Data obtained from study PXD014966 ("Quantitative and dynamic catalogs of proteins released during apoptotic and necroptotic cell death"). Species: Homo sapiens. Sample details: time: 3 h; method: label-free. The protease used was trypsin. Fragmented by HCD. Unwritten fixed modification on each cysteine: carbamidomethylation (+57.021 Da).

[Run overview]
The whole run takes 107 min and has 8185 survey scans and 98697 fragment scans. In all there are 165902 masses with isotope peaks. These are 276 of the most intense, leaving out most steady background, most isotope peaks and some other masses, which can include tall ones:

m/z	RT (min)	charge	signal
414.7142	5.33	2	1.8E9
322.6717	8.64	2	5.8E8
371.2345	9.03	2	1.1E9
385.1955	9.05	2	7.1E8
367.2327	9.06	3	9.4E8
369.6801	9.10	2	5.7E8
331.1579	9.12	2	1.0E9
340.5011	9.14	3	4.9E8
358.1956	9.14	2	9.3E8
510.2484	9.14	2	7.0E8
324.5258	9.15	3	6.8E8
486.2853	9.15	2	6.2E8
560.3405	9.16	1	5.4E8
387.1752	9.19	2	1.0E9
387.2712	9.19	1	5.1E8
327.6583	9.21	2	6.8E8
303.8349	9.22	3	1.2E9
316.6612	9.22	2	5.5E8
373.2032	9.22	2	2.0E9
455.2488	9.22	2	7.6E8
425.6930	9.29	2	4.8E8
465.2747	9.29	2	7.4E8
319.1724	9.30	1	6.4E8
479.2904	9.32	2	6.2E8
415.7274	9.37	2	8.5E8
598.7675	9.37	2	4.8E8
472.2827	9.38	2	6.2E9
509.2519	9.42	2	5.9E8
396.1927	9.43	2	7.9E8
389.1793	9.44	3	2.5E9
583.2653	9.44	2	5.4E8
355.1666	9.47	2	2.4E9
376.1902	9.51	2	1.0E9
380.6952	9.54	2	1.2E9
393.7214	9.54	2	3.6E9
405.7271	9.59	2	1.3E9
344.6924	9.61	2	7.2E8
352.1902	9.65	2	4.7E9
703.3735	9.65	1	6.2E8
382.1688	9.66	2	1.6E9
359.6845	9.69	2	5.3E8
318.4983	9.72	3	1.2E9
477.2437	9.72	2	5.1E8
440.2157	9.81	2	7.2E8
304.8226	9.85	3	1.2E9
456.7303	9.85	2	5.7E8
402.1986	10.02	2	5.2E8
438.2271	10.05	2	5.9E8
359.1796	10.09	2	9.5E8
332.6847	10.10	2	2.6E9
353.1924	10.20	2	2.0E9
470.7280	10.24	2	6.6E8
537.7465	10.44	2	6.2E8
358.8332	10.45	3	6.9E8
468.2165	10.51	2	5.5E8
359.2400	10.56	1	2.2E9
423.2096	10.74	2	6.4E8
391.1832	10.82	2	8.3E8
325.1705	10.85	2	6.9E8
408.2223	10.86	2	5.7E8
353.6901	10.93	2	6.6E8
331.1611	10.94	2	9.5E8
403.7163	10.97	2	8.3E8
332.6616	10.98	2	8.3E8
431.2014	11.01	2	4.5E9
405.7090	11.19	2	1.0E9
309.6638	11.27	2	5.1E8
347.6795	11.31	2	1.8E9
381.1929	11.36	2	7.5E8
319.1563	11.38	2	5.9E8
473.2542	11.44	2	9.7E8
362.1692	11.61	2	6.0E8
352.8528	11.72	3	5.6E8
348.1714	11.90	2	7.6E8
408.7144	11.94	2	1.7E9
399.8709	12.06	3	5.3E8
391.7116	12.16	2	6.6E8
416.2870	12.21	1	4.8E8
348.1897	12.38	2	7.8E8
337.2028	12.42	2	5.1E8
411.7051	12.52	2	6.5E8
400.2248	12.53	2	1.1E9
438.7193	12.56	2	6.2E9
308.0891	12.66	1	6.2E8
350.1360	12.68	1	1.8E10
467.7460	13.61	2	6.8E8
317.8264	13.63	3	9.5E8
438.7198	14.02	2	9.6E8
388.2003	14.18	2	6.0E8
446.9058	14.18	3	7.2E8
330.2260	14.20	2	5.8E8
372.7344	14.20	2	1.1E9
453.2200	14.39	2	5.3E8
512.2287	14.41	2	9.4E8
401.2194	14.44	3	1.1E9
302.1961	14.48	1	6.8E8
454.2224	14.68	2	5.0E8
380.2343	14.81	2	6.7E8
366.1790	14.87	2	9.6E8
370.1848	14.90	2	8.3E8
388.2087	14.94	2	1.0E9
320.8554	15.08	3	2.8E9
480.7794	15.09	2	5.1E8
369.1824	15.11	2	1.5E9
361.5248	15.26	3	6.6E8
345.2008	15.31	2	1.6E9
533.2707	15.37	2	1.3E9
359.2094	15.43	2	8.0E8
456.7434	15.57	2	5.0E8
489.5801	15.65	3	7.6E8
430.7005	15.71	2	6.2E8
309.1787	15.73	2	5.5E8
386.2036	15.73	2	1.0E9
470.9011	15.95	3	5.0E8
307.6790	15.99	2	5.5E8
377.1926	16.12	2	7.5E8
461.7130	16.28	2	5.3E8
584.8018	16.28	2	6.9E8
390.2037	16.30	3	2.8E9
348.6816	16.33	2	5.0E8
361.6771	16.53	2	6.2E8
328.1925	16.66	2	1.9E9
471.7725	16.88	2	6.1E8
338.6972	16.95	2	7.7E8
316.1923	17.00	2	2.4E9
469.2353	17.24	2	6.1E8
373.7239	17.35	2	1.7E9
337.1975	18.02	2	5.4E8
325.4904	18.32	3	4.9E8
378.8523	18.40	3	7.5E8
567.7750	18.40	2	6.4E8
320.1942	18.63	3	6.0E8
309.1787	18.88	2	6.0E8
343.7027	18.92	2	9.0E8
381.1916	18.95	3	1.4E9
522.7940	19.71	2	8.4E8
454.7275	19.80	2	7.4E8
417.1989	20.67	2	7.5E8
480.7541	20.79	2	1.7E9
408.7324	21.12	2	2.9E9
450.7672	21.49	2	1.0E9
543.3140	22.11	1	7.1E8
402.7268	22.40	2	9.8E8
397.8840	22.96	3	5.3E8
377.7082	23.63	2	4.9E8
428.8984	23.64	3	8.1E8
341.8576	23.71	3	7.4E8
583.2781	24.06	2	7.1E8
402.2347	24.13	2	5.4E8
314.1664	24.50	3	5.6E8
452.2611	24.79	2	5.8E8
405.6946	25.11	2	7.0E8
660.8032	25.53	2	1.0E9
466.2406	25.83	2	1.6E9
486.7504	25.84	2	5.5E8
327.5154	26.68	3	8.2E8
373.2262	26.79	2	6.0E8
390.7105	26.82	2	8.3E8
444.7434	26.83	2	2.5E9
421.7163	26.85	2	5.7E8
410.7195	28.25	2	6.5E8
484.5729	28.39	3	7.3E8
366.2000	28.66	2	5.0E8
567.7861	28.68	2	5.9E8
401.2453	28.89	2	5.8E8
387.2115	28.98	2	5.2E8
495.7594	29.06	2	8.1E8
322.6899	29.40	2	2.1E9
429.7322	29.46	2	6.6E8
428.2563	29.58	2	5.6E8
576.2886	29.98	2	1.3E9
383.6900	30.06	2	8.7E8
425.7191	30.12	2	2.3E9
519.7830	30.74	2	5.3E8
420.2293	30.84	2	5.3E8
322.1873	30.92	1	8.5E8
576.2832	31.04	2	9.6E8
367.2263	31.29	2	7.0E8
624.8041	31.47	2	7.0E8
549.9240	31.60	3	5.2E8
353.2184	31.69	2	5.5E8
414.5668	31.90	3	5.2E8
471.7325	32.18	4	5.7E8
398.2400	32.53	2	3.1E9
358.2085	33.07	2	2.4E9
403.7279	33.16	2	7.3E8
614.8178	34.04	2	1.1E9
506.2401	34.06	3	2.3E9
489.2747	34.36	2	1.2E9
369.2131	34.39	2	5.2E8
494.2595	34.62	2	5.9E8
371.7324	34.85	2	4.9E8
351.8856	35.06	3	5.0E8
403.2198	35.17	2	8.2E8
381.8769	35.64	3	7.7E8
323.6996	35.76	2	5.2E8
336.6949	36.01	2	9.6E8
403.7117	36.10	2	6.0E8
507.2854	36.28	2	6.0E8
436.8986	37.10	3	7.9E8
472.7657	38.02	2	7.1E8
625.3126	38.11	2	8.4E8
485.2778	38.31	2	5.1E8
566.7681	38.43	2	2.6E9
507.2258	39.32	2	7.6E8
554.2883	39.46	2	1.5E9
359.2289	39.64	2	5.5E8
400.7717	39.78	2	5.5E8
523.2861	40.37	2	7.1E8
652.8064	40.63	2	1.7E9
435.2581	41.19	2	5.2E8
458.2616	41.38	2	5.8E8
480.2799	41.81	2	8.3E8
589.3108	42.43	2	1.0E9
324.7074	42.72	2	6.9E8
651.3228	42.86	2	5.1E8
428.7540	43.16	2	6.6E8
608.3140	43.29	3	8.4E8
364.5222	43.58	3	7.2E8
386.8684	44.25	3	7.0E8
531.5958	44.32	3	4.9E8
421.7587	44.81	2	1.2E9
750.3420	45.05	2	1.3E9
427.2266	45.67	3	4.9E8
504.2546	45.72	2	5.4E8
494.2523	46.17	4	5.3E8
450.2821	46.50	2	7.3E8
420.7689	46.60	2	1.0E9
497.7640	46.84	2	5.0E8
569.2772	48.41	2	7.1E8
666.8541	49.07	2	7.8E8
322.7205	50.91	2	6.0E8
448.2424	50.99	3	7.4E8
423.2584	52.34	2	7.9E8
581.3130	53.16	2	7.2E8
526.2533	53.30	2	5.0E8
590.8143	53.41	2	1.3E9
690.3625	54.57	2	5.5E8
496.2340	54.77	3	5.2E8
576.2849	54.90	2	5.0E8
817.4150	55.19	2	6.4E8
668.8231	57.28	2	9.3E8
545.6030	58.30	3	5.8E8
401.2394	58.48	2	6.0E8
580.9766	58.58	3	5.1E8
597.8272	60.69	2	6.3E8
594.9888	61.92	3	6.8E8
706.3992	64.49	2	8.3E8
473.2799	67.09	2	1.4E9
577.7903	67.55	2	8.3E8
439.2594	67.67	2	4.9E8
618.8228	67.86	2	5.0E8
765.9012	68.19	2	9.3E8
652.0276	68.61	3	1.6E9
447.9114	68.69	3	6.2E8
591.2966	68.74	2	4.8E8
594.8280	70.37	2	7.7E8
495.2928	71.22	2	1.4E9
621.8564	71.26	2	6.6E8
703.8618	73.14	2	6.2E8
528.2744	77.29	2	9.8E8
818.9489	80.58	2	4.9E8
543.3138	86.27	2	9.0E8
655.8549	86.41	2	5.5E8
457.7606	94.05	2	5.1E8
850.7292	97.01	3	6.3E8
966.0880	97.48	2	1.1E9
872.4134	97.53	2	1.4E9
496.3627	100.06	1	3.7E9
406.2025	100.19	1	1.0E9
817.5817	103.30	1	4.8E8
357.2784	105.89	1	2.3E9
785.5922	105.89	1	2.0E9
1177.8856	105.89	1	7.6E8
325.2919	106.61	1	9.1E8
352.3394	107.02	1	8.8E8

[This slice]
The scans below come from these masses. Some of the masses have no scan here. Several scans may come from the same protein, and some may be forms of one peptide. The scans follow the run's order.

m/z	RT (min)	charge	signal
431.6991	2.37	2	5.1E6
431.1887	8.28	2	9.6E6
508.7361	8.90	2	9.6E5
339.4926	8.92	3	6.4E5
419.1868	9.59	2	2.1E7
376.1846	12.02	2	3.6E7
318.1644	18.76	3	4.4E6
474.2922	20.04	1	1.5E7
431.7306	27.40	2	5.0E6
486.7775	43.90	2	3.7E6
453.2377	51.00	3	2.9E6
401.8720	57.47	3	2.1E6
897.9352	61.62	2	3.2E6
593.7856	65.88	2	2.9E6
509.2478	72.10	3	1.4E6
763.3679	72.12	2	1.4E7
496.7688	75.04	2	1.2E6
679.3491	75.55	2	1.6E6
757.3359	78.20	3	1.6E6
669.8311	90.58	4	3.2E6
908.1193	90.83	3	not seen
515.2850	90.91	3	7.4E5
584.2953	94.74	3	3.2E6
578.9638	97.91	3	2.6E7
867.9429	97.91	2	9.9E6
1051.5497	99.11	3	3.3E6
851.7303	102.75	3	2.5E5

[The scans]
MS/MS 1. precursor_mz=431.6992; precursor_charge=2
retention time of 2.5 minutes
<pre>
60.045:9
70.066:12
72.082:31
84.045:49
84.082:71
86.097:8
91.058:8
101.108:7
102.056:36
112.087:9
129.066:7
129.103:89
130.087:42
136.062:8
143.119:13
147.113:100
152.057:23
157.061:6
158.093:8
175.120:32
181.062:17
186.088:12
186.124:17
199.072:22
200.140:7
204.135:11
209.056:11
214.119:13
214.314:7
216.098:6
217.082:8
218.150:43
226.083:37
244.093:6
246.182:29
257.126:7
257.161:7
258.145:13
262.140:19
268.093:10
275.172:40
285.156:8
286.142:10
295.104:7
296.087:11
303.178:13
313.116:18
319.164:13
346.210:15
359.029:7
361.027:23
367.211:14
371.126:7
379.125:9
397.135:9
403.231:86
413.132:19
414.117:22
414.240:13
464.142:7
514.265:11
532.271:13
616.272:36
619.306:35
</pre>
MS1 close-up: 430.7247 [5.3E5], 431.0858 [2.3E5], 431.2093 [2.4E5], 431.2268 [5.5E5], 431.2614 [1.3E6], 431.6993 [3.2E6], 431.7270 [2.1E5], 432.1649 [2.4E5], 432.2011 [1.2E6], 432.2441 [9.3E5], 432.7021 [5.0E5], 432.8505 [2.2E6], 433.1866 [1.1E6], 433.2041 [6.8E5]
Annotation: 147.113 y1, 218.150 y2, 275.172 y3, 346.210 y4, 403.231 y5, 532.271 y6, 619.306 y7, 244.093 b2, 129.103 y1-H2O, 130.087 y1-NH3, 200.140 y2-H2O, 257.161 y3-H2O, 258.145 y3-NH3, 514.265 y6-H2O, 226.083 b2-H2O, 313.116 b3-H2O, 102.056 a1, 216.098 a2, 186.088 int(GAG), 257.126 int(GAGA), 60.045 Imm-S, 84.045 Imm-E-H2O, 84.082 Imm-K-NH3, 101.108 Imm-K
Top candidate: ENSEGAGAK (0.99)
Protein: Prefoldin subunit 2 (PFDN2, Q9UHV9)

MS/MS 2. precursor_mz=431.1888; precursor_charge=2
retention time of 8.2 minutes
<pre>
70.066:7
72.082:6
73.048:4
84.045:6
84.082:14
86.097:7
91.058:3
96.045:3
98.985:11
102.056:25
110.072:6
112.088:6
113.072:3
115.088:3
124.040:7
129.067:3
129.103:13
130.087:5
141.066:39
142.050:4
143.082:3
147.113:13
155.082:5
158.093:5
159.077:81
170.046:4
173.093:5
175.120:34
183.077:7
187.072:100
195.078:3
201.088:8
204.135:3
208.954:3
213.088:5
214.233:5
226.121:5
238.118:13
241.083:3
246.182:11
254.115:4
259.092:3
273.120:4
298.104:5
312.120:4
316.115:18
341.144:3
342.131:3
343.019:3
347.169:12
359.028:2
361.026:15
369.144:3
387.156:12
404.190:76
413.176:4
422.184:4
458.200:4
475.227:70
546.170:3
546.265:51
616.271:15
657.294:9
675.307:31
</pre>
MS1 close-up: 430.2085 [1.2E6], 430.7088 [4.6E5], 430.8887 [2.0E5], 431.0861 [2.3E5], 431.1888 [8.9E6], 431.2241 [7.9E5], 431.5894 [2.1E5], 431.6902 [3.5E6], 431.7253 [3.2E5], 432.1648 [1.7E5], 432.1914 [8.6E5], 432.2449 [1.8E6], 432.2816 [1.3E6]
Annotation: 175.120 y1, 347.169 y3, 404.190 y4, 475.227 y5, 238.118 y5^2+, 546.265 y6, 675.307 y7, 187.072 b2, 316.115 b3, 387.156 b4, 158.093 y1-NH3, 273.120 y2-NH3, 458.200 y5-NH3, 657.294 y7-H2O, 298.104 b3-H2O, 369.144 b4-H2O, 159.077 a2, 422.184 prec-H2O^2+, 115.088 int(AA-CO), 129.067 int(AG), 143.082 int(AA), 173.093 int(EA-CO), 183.077 int(EA-H2O), 201.088 int(EA), 241.083 int(EE-H2O), 259.092 int(EE), 84.045 Imm-E-H2O, 102.056 Imm-E, 112.088 Imm-R-NH3
Top candidate: GEEAAGGDR (0.99)
Protein: 5-hydroxymethyl-dUMP N-hydrolase (DNPH1, O43598)

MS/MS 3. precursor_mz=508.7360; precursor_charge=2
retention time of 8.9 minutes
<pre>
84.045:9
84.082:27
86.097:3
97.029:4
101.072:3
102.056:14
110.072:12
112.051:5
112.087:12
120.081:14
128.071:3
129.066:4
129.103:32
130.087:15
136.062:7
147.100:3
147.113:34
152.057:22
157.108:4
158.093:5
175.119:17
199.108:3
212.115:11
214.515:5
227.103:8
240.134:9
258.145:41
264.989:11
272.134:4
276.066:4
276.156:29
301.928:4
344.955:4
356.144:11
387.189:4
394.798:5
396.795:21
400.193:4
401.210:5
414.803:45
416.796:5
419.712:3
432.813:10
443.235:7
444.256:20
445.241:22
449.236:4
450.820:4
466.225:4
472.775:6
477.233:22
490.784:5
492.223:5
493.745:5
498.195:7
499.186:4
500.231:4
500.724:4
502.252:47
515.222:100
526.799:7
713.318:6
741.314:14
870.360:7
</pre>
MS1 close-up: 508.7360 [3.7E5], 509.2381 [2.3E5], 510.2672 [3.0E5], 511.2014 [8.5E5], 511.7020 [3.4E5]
Annotation: 147.113 y1, 276.156 y2, 502.252 y4, 400.193 b4, 515.222 b5, 741.314 b7, 870.360 b8, 129.103 y1-H2O, 130.087 y1-NH3, 258.145 y2-H2O, 387.189 y3-H2O, 713.318 y7-H2O, 498.195 b5-NH3, 356.144 int(PEE), 84.045 Imm-E-H2O, 84.082 Imm-K-NH3, 102.056 Imm-E, 112.087 Imm-R-NH3
Top candidate: REGGDPEEK (0.98)
Protein: Multiple myeloma tumor-associated protein 2 (MMTAG2, Q9BU76)

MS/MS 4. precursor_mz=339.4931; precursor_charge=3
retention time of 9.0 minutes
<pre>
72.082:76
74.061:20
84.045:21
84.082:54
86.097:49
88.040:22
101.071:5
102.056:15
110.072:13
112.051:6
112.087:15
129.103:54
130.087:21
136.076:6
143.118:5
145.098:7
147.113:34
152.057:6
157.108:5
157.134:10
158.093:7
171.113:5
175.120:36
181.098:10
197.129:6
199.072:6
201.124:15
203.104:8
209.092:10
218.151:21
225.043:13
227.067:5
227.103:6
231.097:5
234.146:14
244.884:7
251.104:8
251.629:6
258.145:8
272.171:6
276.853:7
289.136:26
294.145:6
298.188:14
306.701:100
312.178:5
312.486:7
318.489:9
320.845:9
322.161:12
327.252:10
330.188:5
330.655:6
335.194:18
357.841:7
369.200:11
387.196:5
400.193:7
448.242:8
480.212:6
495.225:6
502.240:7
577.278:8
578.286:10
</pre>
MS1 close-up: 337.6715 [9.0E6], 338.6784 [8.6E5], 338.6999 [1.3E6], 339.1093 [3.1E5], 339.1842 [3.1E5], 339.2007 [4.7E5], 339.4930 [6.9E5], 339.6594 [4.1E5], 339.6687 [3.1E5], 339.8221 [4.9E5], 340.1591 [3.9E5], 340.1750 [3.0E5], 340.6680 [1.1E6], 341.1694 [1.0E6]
Annotation: 147.113 y1, 74.061 y1^2+, 203.104 y3^2+, 251.629 y4^2+, 400.193 b4, 129.103 y1-H2O, 130.087 y1-NH3, 258.145 y2-H2O, 84.045 Imm-E-H2O, 84.082 Imm-K-NH3, 88.040 Imm-D, 102.056 Imm-E, 112.087 Imm-R-NH3
Top candidate: REGGDPEEK (0.90)
Protein: Multiple myeloma tumor-associated protein 2 (MMTAG2, Q9BU76)

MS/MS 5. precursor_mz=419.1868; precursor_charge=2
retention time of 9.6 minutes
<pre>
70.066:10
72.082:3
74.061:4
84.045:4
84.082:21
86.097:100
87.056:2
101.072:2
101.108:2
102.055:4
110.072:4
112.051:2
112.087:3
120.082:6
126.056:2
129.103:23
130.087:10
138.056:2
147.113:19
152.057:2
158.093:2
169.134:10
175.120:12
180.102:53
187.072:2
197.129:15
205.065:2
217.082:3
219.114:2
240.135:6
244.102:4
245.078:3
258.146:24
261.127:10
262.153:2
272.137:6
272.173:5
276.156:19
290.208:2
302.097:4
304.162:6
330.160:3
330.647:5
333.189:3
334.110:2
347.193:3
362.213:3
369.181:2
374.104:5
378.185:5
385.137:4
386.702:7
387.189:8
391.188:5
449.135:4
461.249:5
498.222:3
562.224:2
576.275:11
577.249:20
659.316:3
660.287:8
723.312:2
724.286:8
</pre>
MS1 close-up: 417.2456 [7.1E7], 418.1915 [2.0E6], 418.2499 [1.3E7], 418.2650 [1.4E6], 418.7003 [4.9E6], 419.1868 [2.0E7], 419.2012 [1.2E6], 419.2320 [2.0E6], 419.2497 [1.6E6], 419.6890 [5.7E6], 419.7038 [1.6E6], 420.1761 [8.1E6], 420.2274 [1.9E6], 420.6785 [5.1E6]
Annotation: 147.113 y1, 276.156 y2, 391.188 y3, 577.249 y5, 724.286 y6, 261.127 b2, 562.224 b5, 129.103 y1-H2O, 130.087 y1-NH3, 258.146 y2-H2O, 660.287 y6-CH4SO, 197.129 b2-CH4SO, 498.222 b5-CH4SO, 387.189 prec-CH4SO^2+, 187.072 int(GE), 205.065 int(M[Oxidation]G), 217.082 int(ED-CO), 245.078 int(ED), 302.097 int(GED), 334.110 int(M[Oxidation]GE), 449.135 int(M[Oxidation]GED), 84.045 Imm-E-H2O, 84.082 Imm-K-NH3, 86.097 Imm-L/I, 101.108 Imm-K, 102.055 Imm-E
Top candidate: LM[Oxidation]GEDEK (0.99)
Protein: Prefoldin subunit 2 (PFDN2, Q9UHV9)

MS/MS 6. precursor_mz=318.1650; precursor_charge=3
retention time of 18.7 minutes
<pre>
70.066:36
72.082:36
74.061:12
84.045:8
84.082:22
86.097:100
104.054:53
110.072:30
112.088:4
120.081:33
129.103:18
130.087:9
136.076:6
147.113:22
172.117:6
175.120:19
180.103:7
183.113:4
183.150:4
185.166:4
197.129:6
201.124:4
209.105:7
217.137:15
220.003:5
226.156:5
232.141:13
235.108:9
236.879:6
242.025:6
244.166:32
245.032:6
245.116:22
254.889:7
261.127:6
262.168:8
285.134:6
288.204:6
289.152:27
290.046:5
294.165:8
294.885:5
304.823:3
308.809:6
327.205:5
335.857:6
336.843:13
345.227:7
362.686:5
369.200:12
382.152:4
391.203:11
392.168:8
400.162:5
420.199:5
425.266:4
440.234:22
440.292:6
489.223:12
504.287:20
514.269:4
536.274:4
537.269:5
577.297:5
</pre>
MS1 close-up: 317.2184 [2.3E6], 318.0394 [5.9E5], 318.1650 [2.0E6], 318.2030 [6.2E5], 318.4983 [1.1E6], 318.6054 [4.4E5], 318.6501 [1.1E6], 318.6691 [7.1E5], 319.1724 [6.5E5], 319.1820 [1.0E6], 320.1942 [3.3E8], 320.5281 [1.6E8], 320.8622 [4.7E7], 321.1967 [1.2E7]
Annotation: 175.120 y1, 232.141 y2, 369.200 y3, 440.234 y4, 577.297 y5, 289.152 y5^2+, 362.686 y6^2+, 420.199 y7^2+, 201.124 a2, 400.162 int(DFH), 86.097 Imm-L/I, 110.072 Imm-H, 112.088 Imm-R-NH3, 120.081 Imm-F
Top candidate: LDFHAHGR (0.90)
Protein: Disintegrin and metalloproteinase domain-containing protein 10 (ADAM10, O14672)

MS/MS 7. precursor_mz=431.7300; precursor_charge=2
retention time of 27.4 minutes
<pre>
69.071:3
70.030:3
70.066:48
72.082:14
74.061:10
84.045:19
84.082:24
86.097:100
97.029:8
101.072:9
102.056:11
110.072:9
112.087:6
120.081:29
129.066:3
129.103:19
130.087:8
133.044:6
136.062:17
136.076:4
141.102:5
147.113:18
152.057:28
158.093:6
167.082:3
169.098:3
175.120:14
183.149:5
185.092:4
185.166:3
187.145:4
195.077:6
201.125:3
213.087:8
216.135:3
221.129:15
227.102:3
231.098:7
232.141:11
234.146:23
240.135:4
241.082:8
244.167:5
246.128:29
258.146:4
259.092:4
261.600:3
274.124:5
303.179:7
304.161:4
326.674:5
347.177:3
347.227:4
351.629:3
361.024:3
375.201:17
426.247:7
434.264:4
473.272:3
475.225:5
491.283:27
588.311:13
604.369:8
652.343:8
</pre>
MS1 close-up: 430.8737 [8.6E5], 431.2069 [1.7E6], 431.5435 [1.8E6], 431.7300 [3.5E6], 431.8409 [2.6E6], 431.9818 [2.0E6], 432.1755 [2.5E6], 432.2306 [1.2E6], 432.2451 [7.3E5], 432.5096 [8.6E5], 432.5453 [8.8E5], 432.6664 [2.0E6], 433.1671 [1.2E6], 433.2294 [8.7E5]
Annotation: 147.113 y1, 234.146 y2, 347.227 y3, 434.264 y4, 491.283 y5, 604.369 y6, 259.092 b2, 129.103 y1-H2O, 130.087 y1-NH3, 216.135 y2-H2O, 473.272 y5-H2O, 241.082 b2-H2O, 102.056 a1, 231.098 a2, 240.135 int(IGS-H2O), 258.146 int(IGS), 84.045 Imm-E-H2O, 84.082 Imm-K-NH3, 86.097 Imm-L/I
Top candidate: EEIGSLSK (0.99)
Protein: STE20-like serine/threonine-protein kinase (SLK, Q9H2G2)

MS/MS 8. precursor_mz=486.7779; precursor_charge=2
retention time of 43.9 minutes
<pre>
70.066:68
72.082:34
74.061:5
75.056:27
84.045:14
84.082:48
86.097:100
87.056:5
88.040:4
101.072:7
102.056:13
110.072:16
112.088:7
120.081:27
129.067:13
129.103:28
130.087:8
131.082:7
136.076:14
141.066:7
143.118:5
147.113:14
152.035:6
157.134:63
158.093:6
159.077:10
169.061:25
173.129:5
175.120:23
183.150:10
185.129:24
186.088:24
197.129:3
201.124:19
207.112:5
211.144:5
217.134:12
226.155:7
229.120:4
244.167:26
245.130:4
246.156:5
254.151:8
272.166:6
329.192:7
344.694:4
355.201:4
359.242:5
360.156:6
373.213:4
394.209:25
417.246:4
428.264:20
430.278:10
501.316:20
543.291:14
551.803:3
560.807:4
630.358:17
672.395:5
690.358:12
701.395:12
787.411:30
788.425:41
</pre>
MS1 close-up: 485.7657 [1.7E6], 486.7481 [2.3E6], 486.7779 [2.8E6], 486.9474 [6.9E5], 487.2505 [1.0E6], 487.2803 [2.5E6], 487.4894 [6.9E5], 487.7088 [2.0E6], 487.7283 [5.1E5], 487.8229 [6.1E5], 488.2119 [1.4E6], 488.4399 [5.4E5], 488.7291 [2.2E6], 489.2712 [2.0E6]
Annotation: 175.120 y1, 246.156 y2, 359.242 y3, 430.278 y4, 501.316 y5, 630.358 y6, 701.395 y7, 788.425 y8, 185.129 b2, 158.093 y1-NH3, 254.151 b3-H2O, 157.134 a2, 244.167 a3, 84.045 Imm-E-H2O, 86.097 Imm-L/I, 102.056 Imm-E, 112.088 Imm-R-NH3
Top candidate: ALSAEAALAR (0.99)
Protein: Protein arginine N-methyltransferase 3 (PRMT3, O60678)
Probable co-eluting peptide: GQPFDVGPR, charge 2, m/z 486.75; its peaks: 186.088 b2, 329.192 y3, 428.264 y4, 543.291 y5, 690.358 y6, 787.411 y7

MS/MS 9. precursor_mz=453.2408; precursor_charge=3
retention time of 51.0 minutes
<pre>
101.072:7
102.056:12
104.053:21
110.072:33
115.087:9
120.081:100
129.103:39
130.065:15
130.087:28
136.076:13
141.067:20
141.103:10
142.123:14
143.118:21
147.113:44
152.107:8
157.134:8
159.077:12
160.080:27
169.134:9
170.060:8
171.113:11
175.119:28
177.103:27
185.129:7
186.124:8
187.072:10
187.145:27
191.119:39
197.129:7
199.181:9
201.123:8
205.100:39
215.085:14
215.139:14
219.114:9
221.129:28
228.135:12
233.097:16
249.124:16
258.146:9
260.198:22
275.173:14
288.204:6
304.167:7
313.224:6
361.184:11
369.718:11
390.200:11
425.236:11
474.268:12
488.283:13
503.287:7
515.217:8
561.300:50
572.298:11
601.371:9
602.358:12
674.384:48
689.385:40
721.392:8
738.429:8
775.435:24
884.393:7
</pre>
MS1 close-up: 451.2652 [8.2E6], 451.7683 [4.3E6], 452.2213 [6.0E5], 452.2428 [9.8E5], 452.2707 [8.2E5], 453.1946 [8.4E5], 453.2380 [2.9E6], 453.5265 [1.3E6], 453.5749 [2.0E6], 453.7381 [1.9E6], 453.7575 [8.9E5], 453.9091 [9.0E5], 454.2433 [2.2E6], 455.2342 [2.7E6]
Annotation: 147.113 y1, 260.198 y2, 488.283 y4, 601.371 y5, 738.429 y6, 369.718 y6^2+, 572.298 y9^2+, 215.139 b2, 129.103 y1-H2O, 130.087 y1-NH3, 721.392 y6-NH3, 425.236 y7-H2O^2+, 197.129 b2-H2O, 187.145 a2, 102.056 Imm-E, 110.072 Imm-H, 120.081 Imm-F
Top candidate: LTFEEHINNIK (0.99)
Protein: Protein diaphanous homolog 2 (DIAPH2, O60879)

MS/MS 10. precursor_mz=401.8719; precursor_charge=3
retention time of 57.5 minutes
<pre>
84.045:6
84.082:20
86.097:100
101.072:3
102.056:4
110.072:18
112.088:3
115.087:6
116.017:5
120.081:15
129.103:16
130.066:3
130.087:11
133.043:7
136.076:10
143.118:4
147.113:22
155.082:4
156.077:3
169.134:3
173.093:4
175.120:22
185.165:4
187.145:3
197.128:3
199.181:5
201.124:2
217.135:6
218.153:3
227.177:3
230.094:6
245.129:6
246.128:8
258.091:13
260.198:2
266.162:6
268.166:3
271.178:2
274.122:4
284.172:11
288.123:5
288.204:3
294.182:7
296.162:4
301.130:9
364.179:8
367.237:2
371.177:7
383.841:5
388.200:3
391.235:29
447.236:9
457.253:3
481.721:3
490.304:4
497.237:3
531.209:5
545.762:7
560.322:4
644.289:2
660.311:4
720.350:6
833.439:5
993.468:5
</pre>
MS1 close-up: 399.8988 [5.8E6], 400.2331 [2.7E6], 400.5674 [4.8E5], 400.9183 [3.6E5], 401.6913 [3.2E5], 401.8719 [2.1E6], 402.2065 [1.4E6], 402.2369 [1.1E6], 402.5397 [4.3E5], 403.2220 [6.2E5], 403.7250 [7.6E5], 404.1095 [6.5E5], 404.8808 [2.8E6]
Annotation: 147.113 y1, 284.172 y2, 447.236 y3, 560.322 y4, 720.350 y5, 833.439 y6, 993.468 y7, 497.237 y7^2+, 545.762 y8^2+, 364.179 y8^3+, 371.177 b3, 644.289 b5, 129.103 y1-H2O, 130.087 y1-NH3, 266.162 y2-H2O, 230.094 int(PC-CO), 246.128 int(CL-CO), 258.091 int(PC), 274.122 int(CL), 301.130 int(YH), 531.209 int(PCLC), 84.082 Imm-K-NH3, 86.097 Imm-L/I, 110.072 Imm-H, 133.043 Imm-C(cam), 136.076 Imm-Y
Top candidate: LPCLCIYHK (0.99)
Protein: E3 ubiquitin-protein ligase ZNRF1 (ZNRF1, Q8ND25) (or a close relative)

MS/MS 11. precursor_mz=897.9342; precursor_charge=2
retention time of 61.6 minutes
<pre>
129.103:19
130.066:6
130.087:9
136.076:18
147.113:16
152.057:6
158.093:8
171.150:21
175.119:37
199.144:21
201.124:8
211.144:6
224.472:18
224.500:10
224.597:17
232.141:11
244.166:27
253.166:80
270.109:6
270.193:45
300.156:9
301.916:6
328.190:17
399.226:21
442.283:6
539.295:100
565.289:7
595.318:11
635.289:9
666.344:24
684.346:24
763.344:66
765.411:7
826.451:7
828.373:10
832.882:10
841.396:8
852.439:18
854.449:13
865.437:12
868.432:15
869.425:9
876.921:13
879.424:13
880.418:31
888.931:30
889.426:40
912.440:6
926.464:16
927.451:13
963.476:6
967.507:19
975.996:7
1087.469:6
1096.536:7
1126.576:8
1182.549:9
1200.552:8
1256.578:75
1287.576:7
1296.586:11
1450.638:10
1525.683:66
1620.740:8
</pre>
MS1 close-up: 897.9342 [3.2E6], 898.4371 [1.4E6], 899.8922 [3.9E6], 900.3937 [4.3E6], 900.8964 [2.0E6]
Annotation: 175.119 y1, 232.141 y2, 595.318 y5, 868.432 y7, 967.507 y8, 1096.536 y9, 1256.578 y10, 1525.683 y13, 763.344 y13^2+, 841.396 y14^2+, 270.193 b2, 539.295 b5, 828.373 b7, 1087.469 b9, 1200.552 b10, 1287.576 b11, 1450.638 b12, 1620.740 b14, 158.093 y1-NH3, 832.882 y14-NH3^2+, 253.166 b2-NH3, 1182.549 b10-H2O, 635.289 b11-H2O^2+, 888.931 prec-H2O^2+, 889.426 prec-NH3^2+, 201.124 int(IS), 270.109 int(PGD), 136.076 Imm-Y
Top candidate: LRPGDCEVCISYLGR (0.99)
Protein: Mesencephalic astrocyte-derived neurotrophic factor (MANF, P55145)

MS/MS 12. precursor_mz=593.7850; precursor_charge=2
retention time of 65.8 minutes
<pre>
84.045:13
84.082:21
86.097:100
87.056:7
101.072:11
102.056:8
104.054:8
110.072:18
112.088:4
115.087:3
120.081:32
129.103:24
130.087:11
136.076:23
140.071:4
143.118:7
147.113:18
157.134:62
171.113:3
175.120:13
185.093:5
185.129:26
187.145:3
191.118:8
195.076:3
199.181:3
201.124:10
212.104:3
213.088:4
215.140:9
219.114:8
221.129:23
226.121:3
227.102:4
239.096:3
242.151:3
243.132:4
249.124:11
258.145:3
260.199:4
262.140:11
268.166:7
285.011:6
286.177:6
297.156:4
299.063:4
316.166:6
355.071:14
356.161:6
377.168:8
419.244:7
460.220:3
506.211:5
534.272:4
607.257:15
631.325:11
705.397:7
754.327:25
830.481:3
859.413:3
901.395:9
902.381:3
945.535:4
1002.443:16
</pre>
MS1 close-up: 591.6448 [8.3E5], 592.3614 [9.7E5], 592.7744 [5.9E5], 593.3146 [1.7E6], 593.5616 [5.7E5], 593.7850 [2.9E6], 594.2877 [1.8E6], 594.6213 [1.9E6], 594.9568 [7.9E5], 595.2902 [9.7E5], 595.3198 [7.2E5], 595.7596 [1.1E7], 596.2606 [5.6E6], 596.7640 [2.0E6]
Annotation: 147.113 y1, 262.140 y2, 377.168 y3, 506.211 y4, 607.257 y5, 754.327 y6, 901.395 y7, 1002.443 y8, 185.129 b2, 286.177 b3, 129.103 y1-H2O, 130.087 y1-NH3, 268.166 b3-H2O, 157.134 a2, 187.145 int(IT-CO), 215.140 int(IT), 221.129 int(TF-CO), 249.124 int(TF), 84.045 Imm-E-H2O, 84.082 Imm-K-NH3, 86.097 Imm-L/I, 102.056 Imm-E, 120.081 Imm-F
Top candidate: AITFFTEDDK (0.99)
Protein: Probable ATP-dependent RNA helicase DDX52 (DDX52, Q9Y2R4)

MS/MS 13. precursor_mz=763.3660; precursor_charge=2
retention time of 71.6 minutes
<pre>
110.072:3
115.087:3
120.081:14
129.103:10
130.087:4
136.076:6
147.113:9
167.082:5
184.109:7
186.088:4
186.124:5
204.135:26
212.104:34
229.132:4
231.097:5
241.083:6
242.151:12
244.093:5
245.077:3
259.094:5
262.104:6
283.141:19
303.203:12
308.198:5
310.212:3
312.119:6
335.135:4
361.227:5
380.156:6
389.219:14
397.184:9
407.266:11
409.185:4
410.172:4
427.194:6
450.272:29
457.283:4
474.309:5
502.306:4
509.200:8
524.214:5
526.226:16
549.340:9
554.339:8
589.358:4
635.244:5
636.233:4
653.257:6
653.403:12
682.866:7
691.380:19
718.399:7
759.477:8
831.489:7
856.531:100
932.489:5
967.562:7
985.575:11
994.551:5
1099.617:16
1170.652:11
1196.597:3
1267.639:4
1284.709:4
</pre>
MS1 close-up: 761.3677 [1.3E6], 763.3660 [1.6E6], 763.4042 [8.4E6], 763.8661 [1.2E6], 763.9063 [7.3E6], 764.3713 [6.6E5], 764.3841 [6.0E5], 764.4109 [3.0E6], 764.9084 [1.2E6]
Annotation: 147.113 y1, 589.358 y5, 718.399 y6, 831.489 y7, 994.551 y8, 1196.597 y10, 1267.639 y11, 259.094 b2, 129.103 y1-H2O, 130.087 y1-NH3, 241.083 b2-H2O, 312.119 b3-H2O, 231.097 a2, 136.076 Imm-Y
Top candidate: EEASDYLELDTIK (0.90)
Protein: Endoplasmin (HSP90B1, P14625)

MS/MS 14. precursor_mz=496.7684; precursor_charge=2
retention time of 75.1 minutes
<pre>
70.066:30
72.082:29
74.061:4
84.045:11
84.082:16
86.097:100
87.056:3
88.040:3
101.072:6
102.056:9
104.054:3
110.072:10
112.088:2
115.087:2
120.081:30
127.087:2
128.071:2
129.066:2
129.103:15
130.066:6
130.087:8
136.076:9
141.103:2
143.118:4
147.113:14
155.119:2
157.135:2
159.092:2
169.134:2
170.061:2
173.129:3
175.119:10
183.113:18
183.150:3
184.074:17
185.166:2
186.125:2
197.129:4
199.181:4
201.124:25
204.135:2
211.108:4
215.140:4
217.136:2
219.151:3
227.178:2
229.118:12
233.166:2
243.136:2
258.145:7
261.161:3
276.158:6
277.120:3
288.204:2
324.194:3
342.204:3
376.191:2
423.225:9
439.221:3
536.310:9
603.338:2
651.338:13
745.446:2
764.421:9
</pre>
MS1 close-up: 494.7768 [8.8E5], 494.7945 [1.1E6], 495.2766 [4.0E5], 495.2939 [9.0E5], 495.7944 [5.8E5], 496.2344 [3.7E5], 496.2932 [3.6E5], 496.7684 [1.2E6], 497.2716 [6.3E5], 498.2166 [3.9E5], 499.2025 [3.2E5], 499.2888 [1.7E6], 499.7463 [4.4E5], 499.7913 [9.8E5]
Annotation: 147.113 y1, 276.158 y2, 423.225 y3, 536.310 y4, 651.338 y5, 764.421 y6, 229.118 b2, 342.204 b3, 129.103 y1-H2O, 130.087 y1-NH3, 258.145 y2-H2O, 211.108 b2-H2O, 324.194 b3-H2O, 439.221 b4-H2O, 102.056 a1, 201.124 a2, 233.166 int(LF-CO), 261.161 int(LF), 277.120 int(FE), 376.191 int(DLF), 72.082 Imm-V, 84.045 Imm-E-H2O, 84.082 Imm-K-NH3, 86.097 Imm-L/I, 88.040 Imm-D, 120.081 Imm-F
Top candidate: EVLDLFEK (0.99)
Protein: Protein diaphanous homolog 2 (DIAPH2, O60879)

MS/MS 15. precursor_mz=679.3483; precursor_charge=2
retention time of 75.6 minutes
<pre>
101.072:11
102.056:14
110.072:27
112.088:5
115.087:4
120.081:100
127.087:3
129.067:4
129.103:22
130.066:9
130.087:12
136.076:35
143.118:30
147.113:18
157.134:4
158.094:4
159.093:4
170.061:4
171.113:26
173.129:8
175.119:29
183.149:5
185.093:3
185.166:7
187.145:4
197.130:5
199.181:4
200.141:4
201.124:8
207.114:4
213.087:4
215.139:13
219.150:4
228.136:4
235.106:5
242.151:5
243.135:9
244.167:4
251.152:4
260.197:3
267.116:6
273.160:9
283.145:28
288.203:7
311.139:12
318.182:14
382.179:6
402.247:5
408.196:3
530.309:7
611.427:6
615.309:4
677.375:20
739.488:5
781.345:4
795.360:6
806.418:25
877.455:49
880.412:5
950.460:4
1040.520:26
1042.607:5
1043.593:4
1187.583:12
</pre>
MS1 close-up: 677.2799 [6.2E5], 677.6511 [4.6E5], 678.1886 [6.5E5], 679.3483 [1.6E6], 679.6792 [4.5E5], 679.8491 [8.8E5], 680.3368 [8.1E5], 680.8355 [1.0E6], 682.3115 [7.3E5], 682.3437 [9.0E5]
Annotation: 175.119 y1, 288.203 y2, 402.247 y3, 530.309 y4, 677.375 y5, 806.418 y6, 877.455 y7, 1040.520 y8, 1187.583 y9, 171.113 b2, 318.182 b3, 158.094 y1-NH3, 143.118 a2, 200.141 int(NI-CO), 228.136 int(NI), 283.145 int(FY-CO), 311.139 int(FY), 382.179 int(FYA), 101.072 Imm-Q, 102.056 Imm-E, 112.088 Imm-R-NH3, 120.081 Imm-F, 136.076 Imm-Y
Top candidate: AVFYAEFQNIR (0.99)
Protein: Transmembrane protein 87A (TMEM87A, Q8NBN3)

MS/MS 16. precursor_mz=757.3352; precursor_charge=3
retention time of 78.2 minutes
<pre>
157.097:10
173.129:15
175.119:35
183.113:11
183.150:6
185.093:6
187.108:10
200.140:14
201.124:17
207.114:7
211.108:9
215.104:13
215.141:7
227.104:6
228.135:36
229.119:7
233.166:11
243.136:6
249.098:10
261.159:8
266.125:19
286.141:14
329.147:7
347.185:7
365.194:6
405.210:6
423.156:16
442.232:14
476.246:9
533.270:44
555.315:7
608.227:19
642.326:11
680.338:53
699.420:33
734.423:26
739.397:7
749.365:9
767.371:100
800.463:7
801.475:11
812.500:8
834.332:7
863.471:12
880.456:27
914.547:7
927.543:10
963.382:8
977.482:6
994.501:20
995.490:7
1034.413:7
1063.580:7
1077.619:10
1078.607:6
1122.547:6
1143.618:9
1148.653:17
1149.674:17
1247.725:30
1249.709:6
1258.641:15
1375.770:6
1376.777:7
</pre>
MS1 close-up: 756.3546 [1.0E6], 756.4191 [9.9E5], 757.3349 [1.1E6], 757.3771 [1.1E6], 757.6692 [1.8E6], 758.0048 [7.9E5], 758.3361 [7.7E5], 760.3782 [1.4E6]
Annotation: 175.119 y1, 405.210 y3, 476.246 y4, 533.270 y5, 680.338 y6, 767.371 y7, 880.456 y8, 994.501 y9, 1122.547 y10, 228.135 b2, 608.227 b5, 749.365 y7-H2O, 211.108 b2-NH3, 200.140 a2, 173.129 int(LS-CO), 183.113 int(LS-H2O), 201.124 int(LS), 227.104 int(PE)
Top candidate: INVDIPEEANQNLSFGATER + an iron(III) ion in place of three protons (+52.911 Da) (site open) (0.90)
Protein: Leucine-rich repeat-containing protein 40 (LRRC40, Q9H9A6)

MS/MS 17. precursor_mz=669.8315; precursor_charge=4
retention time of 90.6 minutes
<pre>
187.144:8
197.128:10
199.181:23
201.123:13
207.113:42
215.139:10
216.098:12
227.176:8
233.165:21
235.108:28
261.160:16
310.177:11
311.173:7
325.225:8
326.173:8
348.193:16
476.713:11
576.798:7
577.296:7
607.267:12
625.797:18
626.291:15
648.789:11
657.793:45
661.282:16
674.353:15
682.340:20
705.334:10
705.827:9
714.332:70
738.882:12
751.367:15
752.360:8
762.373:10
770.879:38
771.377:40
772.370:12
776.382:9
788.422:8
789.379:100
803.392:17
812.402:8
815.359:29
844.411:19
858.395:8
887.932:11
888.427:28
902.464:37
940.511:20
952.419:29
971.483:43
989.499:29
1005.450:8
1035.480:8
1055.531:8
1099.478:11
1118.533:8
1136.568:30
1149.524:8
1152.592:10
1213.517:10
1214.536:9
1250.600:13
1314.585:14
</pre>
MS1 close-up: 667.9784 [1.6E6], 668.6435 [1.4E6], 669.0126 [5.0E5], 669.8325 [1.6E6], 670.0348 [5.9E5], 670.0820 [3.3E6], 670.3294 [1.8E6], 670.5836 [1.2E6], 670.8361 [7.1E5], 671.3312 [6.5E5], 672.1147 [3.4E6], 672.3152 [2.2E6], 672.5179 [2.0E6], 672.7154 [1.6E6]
Annotation: 310.177 y2, 815.359 y6, 952.419 y7, 476.713 y7^2+, 1099.478 y8, 1213.517 y9, 607.267 y9^2+, 1314.585 y10, 657.793 y10^2+, 714.332 y11^2+, 770.879 y12^2+, 844.411 y13^2+, 887.932 y14^2+, 325.225 b3, 674.353 b6, 789.379 b7, 902.464 b8, 989.499 b9, 1136.568 b10, 751.367 y6-CH4SO, 888.427 y7-CH4SO, 625.797 y10-CH4SO^2+, 648.789 y10-H2O^2+, 682.340 y11-CH4SO^2+, 705.334 y11-H2O^2+, 705.827 y11-NH3^2+, 738.882 y12-CH4SO^2+, 762.373 y12-NH3^2+, 771.377 b7-H2O, 971.483 b9-H2O, 1118.533 b10-H2O, 187.144 int(IT-CO), 197.128 int(PV), 199.181 int(LI-CO), 201.123 int(IS), 207.113 int(SF-CO), 215.139 int(IT), 216.098 int(TN), 227.176 int(LI), 233.165 int(FL-CO), 235.108 int(SF), 261.160 int(FL), 326.173 int(PVE), 348.193 int(ISF), 661.282 int(PVEGYD)
Top candidate: KPVEGYDISFLITNFHTEQM[Oxidation]YK (0.99)
Protein: Actin-related protein 2/3 complex subunit 4 (ARPC4, P59998)

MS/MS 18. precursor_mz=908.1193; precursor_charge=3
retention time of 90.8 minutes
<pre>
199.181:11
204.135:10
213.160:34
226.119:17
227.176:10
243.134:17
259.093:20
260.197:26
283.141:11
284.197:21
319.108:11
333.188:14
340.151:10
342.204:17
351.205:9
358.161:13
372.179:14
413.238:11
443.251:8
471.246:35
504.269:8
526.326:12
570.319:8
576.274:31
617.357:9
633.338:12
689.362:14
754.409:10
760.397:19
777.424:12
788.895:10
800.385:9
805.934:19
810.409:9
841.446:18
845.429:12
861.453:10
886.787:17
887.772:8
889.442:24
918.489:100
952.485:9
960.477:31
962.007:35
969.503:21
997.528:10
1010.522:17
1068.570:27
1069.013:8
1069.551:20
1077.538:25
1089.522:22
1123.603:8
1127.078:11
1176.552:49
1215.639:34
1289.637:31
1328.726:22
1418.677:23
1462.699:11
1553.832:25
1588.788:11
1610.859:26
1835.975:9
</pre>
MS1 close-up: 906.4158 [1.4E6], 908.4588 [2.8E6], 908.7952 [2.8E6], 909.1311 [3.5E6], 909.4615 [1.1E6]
Annotation: 204.135 y2, 351.205 y3, 810.409 y8, 1010.522 y10, 1123.603 y11, 633.338 b5, 845.429 b7, 1462.699 b12, 800.385 b13^2+, 1077.538 b19-H2O^2+, 886.787 prec-CH4SO^3+
Top candidate: RFESIPDM[Oxidation]LELDHLTVSGDVTFGK (0.90)
Protein: UTP--glucose-1-phosphate uridylyltransferase (UGP2, Q16851)

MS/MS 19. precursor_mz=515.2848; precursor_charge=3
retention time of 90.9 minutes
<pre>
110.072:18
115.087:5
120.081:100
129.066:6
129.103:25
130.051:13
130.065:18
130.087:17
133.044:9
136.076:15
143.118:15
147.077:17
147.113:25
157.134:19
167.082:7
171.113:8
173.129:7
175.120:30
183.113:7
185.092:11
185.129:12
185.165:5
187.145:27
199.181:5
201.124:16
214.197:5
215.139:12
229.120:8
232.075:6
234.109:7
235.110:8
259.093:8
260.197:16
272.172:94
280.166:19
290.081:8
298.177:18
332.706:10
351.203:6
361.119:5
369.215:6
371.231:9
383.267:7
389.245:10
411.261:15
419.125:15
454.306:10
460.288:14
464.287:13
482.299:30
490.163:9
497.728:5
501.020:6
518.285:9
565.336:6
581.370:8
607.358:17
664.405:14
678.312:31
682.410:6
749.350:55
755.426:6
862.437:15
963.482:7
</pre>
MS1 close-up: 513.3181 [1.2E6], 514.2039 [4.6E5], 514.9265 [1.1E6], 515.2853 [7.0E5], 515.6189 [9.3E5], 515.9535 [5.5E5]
Annotation: 147.113 y1, 260.197 y2, 518.285 y4, 678.312 y5, 749.350 y6, 862.437 y7, 963.482 y8, 185.092 b2, 298.177 b3, 411.261 b4, 482.299 b5, 581.370 b6, 682.410 b7, 129.103 y1-H2O, 130.087 y1-NH3, 371.231 y3-H2O, 167.082 b2-H2O, 280.166 b3-H2O, 464.287 b5-H2O, 664.405 b7-H2O, 383.267 a4, 454.306 a5, 361.119 int(ACE), 419.125 int(CEE), 490.163 int(ACEE), 133.044 Imm-C(cam)
Top candidate: PSIIAVTLACEELK (0.99)
Protein: Protein diaphanous homolog 2 (DIAPH2, O60879)

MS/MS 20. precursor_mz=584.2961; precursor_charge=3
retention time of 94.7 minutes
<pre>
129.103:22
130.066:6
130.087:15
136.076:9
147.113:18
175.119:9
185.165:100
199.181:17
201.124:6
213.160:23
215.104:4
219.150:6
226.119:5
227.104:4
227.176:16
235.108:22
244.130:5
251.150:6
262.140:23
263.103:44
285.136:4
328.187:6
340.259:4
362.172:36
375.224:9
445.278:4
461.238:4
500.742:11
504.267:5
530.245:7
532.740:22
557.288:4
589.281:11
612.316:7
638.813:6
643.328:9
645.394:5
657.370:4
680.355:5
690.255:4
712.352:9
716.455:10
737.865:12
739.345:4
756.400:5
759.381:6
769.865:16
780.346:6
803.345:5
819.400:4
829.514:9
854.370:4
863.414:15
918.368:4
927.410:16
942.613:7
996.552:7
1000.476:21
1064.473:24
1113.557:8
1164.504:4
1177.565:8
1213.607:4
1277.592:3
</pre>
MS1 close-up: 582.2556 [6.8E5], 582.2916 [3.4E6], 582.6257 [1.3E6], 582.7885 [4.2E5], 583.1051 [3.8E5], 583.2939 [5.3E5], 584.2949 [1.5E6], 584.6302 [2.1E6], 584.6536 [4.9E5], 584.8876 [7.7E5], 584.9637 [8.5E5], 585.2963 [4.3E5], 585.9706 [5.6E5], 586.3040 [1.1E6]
Annotation: 147.113 y1, 262.140 y2, 375.224 y3, 504.267 y4, 780.346 y6, 927.410 y7, 1064.473 y8, 532.740 y8^2+, 1177.565 y9, 589.281 y9^2+, 638.813 y10^2+, 712.352 y11^2+, 769.865 y12^2+, 819.400 y13^2+, 213.160 b2, 328.187 b3, 129.103 y1-H2O, 130.087 y1-NH3, 244.130 y2-H2O, 863.414 y7-CH4SO, 1000.476 y8-CH4SO, 500.742 y8-CH4SO^2+, 1113.557 y9-CH4SO, 680.355 y11-CH4SO^2+, 737.865 y12-CH4SO^2+, 185.165 a2, 215.104 int(VD), 235.108 int(DF-CO), 251.150 int(IH), 263.103 int(DF), 285.136 int(HF), 362.172 int(VDF), 461.238 int(VDFV)
Top candidate: LVDFVIHFM[Oxidation]EEIDK (0.99)
Protein: Actin-related protein 2/3 complex subunit 4 (ARPC4, P59998)

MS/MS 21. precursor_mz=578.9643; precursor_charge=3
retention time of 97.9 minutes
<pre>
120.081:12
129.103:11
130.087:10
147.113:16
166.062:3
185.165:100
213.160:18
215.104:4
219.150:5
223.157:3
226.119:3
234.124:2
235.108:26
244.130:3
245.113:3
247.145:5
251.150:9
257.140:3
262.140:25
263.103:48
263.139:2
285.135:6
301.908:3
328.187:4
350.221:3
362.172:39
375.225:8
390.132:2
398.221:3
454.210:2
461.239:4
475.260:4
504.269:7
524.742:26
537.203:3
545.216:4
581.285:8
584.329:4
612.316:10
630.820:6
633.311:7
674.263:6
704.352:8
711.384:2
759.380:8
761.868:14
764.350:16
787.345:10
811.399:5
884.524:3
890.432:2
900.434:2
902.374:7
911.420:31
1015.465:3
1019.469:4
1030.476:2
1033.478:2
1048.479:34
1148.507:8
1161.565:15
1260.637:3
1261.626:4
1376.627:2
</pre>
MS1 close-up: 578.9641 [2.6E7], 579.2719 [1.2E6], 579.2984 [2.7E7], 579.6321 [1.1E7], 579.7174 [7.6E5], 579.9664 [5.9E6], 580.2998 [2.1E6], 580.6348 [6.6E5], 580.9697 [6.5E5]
Relative to scan 20, this peptide measures about 16.00 Da lighter. The peaks in common include scan 20's b2, b3, y1, y2, y3 and y4. Moved by the same mass, divided by the ion's charge: scan 20's y6 to 764.350, y7 to 911.420, y8 to 1048.479, y8^2+ to 524.742, y9 to 1161.565.
Annotation: 147.113 y1, 262.140 y2, 375.225 y3, 504.269 y4, 633.311 y5, 764.350 y6, 911.420 y7, 1048.479 y8, 524.742 y8^2+, 1161.565 y9, 581.285 y9^2+, 1260.637 y10, 630.820 y10^2+, 704.352 y11^2+, 761.868 y12^2+, 811.399 y13^2+, 213.160 b2, 328.187 b3, 475.260 b4, 129.103 y1-H2O, 130.087 y1-NH3, 244.130 y2-H2O, 245.113 y2-NH3, 1030.476 y8-H2O, 185.165 a2, 215.104 int(VD), 219.150 int(FV-CO), 223.157 int(IH-CO), 235.108 int(DF-CO), 247.145 int(FV), 251.150 int(IH), 257.140 int(HF-CO), 263.103 int(DF), 285.135 int(HF), 350.221 int(VIH), 362.172 int(VDF), 390.132 int(MEE), 398.221 int(IHF), 461.239 int(VDFV), 537.203 int(FMEE), 545.216 int(HFME), 120.081 Imm-F
Top candidate: LVDFVIHFMEEIDK (0.99)
Protein: Actin-related protein 2/3 complex subunit 4 (ARPC4, P59998)

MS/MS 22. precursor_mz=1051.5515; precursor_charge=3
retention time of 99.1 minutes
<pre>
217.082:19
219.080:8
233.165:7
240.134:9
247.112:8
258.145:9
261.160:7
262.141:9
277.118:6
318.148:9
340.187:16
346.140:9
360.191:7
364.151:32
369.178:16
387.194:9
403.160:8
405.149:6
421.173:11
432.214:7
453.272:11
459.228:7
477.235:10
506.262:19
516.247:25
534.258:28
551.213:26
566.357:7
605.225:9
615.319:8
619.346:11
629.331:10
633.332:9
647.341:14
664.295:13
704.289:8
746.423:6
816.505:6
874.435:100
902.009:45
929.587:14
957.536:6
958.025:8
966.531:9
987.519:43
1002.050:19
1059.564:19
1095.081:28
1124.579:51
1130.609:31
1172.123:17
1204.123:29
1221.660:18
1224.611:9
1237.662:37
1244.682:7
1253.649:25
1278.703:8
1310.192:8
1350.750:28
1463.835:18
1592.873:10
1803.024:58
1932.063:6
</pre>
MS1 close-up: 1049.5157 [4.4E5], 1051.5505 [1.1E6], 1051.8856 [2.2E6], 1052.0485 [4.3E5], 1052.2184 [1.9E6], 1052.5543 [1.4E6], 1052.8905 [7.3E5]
Annotation: 262.141 y2, 551.213 y4, 664.295 y5, 874.435 y7, 987.519 y8, 1124.579 y9, 1237.662 y10, 1350.750 y11, 1463.835 y12, 1592.873 y13, 1803.024 y15, 902.009 y15^2+, 1932.063 y16, 966.531 y16^2+, 1002.050 y17^2+, 1059.564 y18^2+, 1095.081 y19^2+, 1130.609 y20^2+, 1204.123 y21^2+, 1253.649 y22^2+, 1310.192 y23^2+, 258.145 b3, 534.258 b5, 647.341 b6, 958.025 y16-NH3^2+, 1172.123 y21-CH4SO^2+, 1221.660 y22-CH4SO^2+, 240.134 b3-H2O, 369.178 b4-H2O, 516.247 b5-H2O, 629.331 b6-H2O, 506.262 a5, 619.346 a6, 217.082 int(SE), 219.080 int(M[Oxidation]A), 233.165 int(FI-CO), 247.112 int(VM[Oxidation]), 261.160 int(FI), 277.118 int(EF), 318.148 int(VM[Oxidation]A), 340.187 int(EPL), 346.140 int(SEF-H2O), 364.151 int(SEF), 453.272 int(PLEI), 477.235 int(ISEF), 566.357 int(PLEII)
Top candidate: GISEFIVM[Oxidation]AADAEPLEIILHLPLLCEDK (0.99)
Protein: NHP2-like protein 1 (SNU13, P55769)

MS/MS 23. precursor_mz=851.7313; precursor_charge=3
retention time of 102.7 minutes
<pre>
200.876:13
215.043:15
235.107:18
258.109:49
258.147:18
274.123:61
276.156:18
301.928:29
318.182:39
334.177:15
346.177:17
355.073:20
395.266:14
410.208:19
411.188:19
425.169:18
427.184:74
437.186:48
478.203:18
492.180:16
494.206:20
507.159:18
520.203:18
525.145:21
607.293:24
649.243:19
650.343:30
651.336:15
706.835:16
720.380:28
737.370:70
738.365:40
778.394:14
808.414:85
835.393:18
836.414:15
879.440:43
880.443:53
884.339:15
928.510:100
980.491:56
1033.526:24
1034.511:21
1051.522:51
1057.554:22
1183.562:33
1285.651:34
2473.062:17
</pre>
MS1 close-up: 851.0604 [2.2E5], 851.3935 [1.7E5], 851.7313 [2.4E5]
Annotation: no ion series assigned
Top candidate: no peptide assigned

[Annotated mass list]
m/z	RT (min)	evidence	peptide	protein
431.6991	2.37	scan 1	ENSEGAGAK	PFDN2
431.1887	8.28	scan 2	GEEAAGGDR	DNPH1
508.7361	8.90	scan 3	REGGDPEEK	MMTAG2
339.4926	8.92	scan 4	REGGDPEEK	MMTAG2
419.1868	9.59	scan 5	LM[Oxidation]GEDEK	PFDN2
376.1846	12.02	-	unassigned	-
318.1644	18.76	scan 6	LDFHAHGR	ADAM10
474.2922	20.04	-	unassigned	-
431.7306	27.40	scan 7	EEIGSLSK	SLK
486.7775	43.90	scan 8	ALSAEAALAR	PRMT3
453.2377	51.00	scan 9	LTFEEHINNIK	DIAPH2
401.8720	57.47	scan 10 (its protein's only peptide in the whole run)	LPCLCIYHK	ZNRF1 (or a close relative) (rests on one peptide)
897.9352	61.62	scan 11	LRPGDCEVCISYLGR	MANF
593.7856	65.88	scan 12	AITFFTEDDK	DDX52
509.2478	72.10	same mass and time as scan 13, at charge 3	EEASDYLELDTIK	HSP90B1
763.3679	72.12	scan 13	EEASDYLELDTIK	HSP90B1
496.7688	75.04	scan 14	EVLDLFEK	DIAPH2
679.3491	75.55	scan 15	AVFYAEFQNIR	TMEM87A
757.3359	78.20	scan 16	INVDIPEEANQNLSFGATER with an iron(III) ion in place of three protons (+52.911 Da); the site is not settled	LRRC40
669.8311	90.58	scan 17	KPVEGYDISFLITNFHTEQM[Oxidation]YK	ARPC4
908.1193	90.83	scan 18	RFESIPDM[Oxidation]LELDHLTVSGDVTFGK	UGP2
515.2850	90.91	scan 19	PSIIAVTLACEELK	DIAPH2
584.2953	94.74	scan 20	LVDFVIHFM[Oxidation]EEIDK	ARPC4
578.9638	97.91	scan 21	LVDFVIHFMEEIDK	ARPC4
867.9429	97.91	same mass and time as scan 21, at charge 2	LVDFVIHFMEEIDK	ARPC4
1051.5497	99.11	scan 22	GISEFIVM[Oxidation]AADAEPLEIILHLPLLCEDK	SNU13
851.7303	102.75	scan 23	unassigned	-

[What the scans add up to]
- Scans 1 and 5: 2 peptides of Prefoldin subunit 2 (PFDN2, Q9UHV9). These scans cover residues 126-132 and 137-145 of its 154 residues.
- Scans 9, 14 and 19: 3 peptides of Protein diaphanous homolog 2 (DIAPH2, O60879). These scans cover residues 105-112 and 801-825 of its 1101 residues.
- Scans 17, 20 and 21: 2 peptides of Actin-related protein 2/3 complex subunit 4 (ARPC4, P59998). These scans cover residues 107-128 and 131-144 of its 168 residues.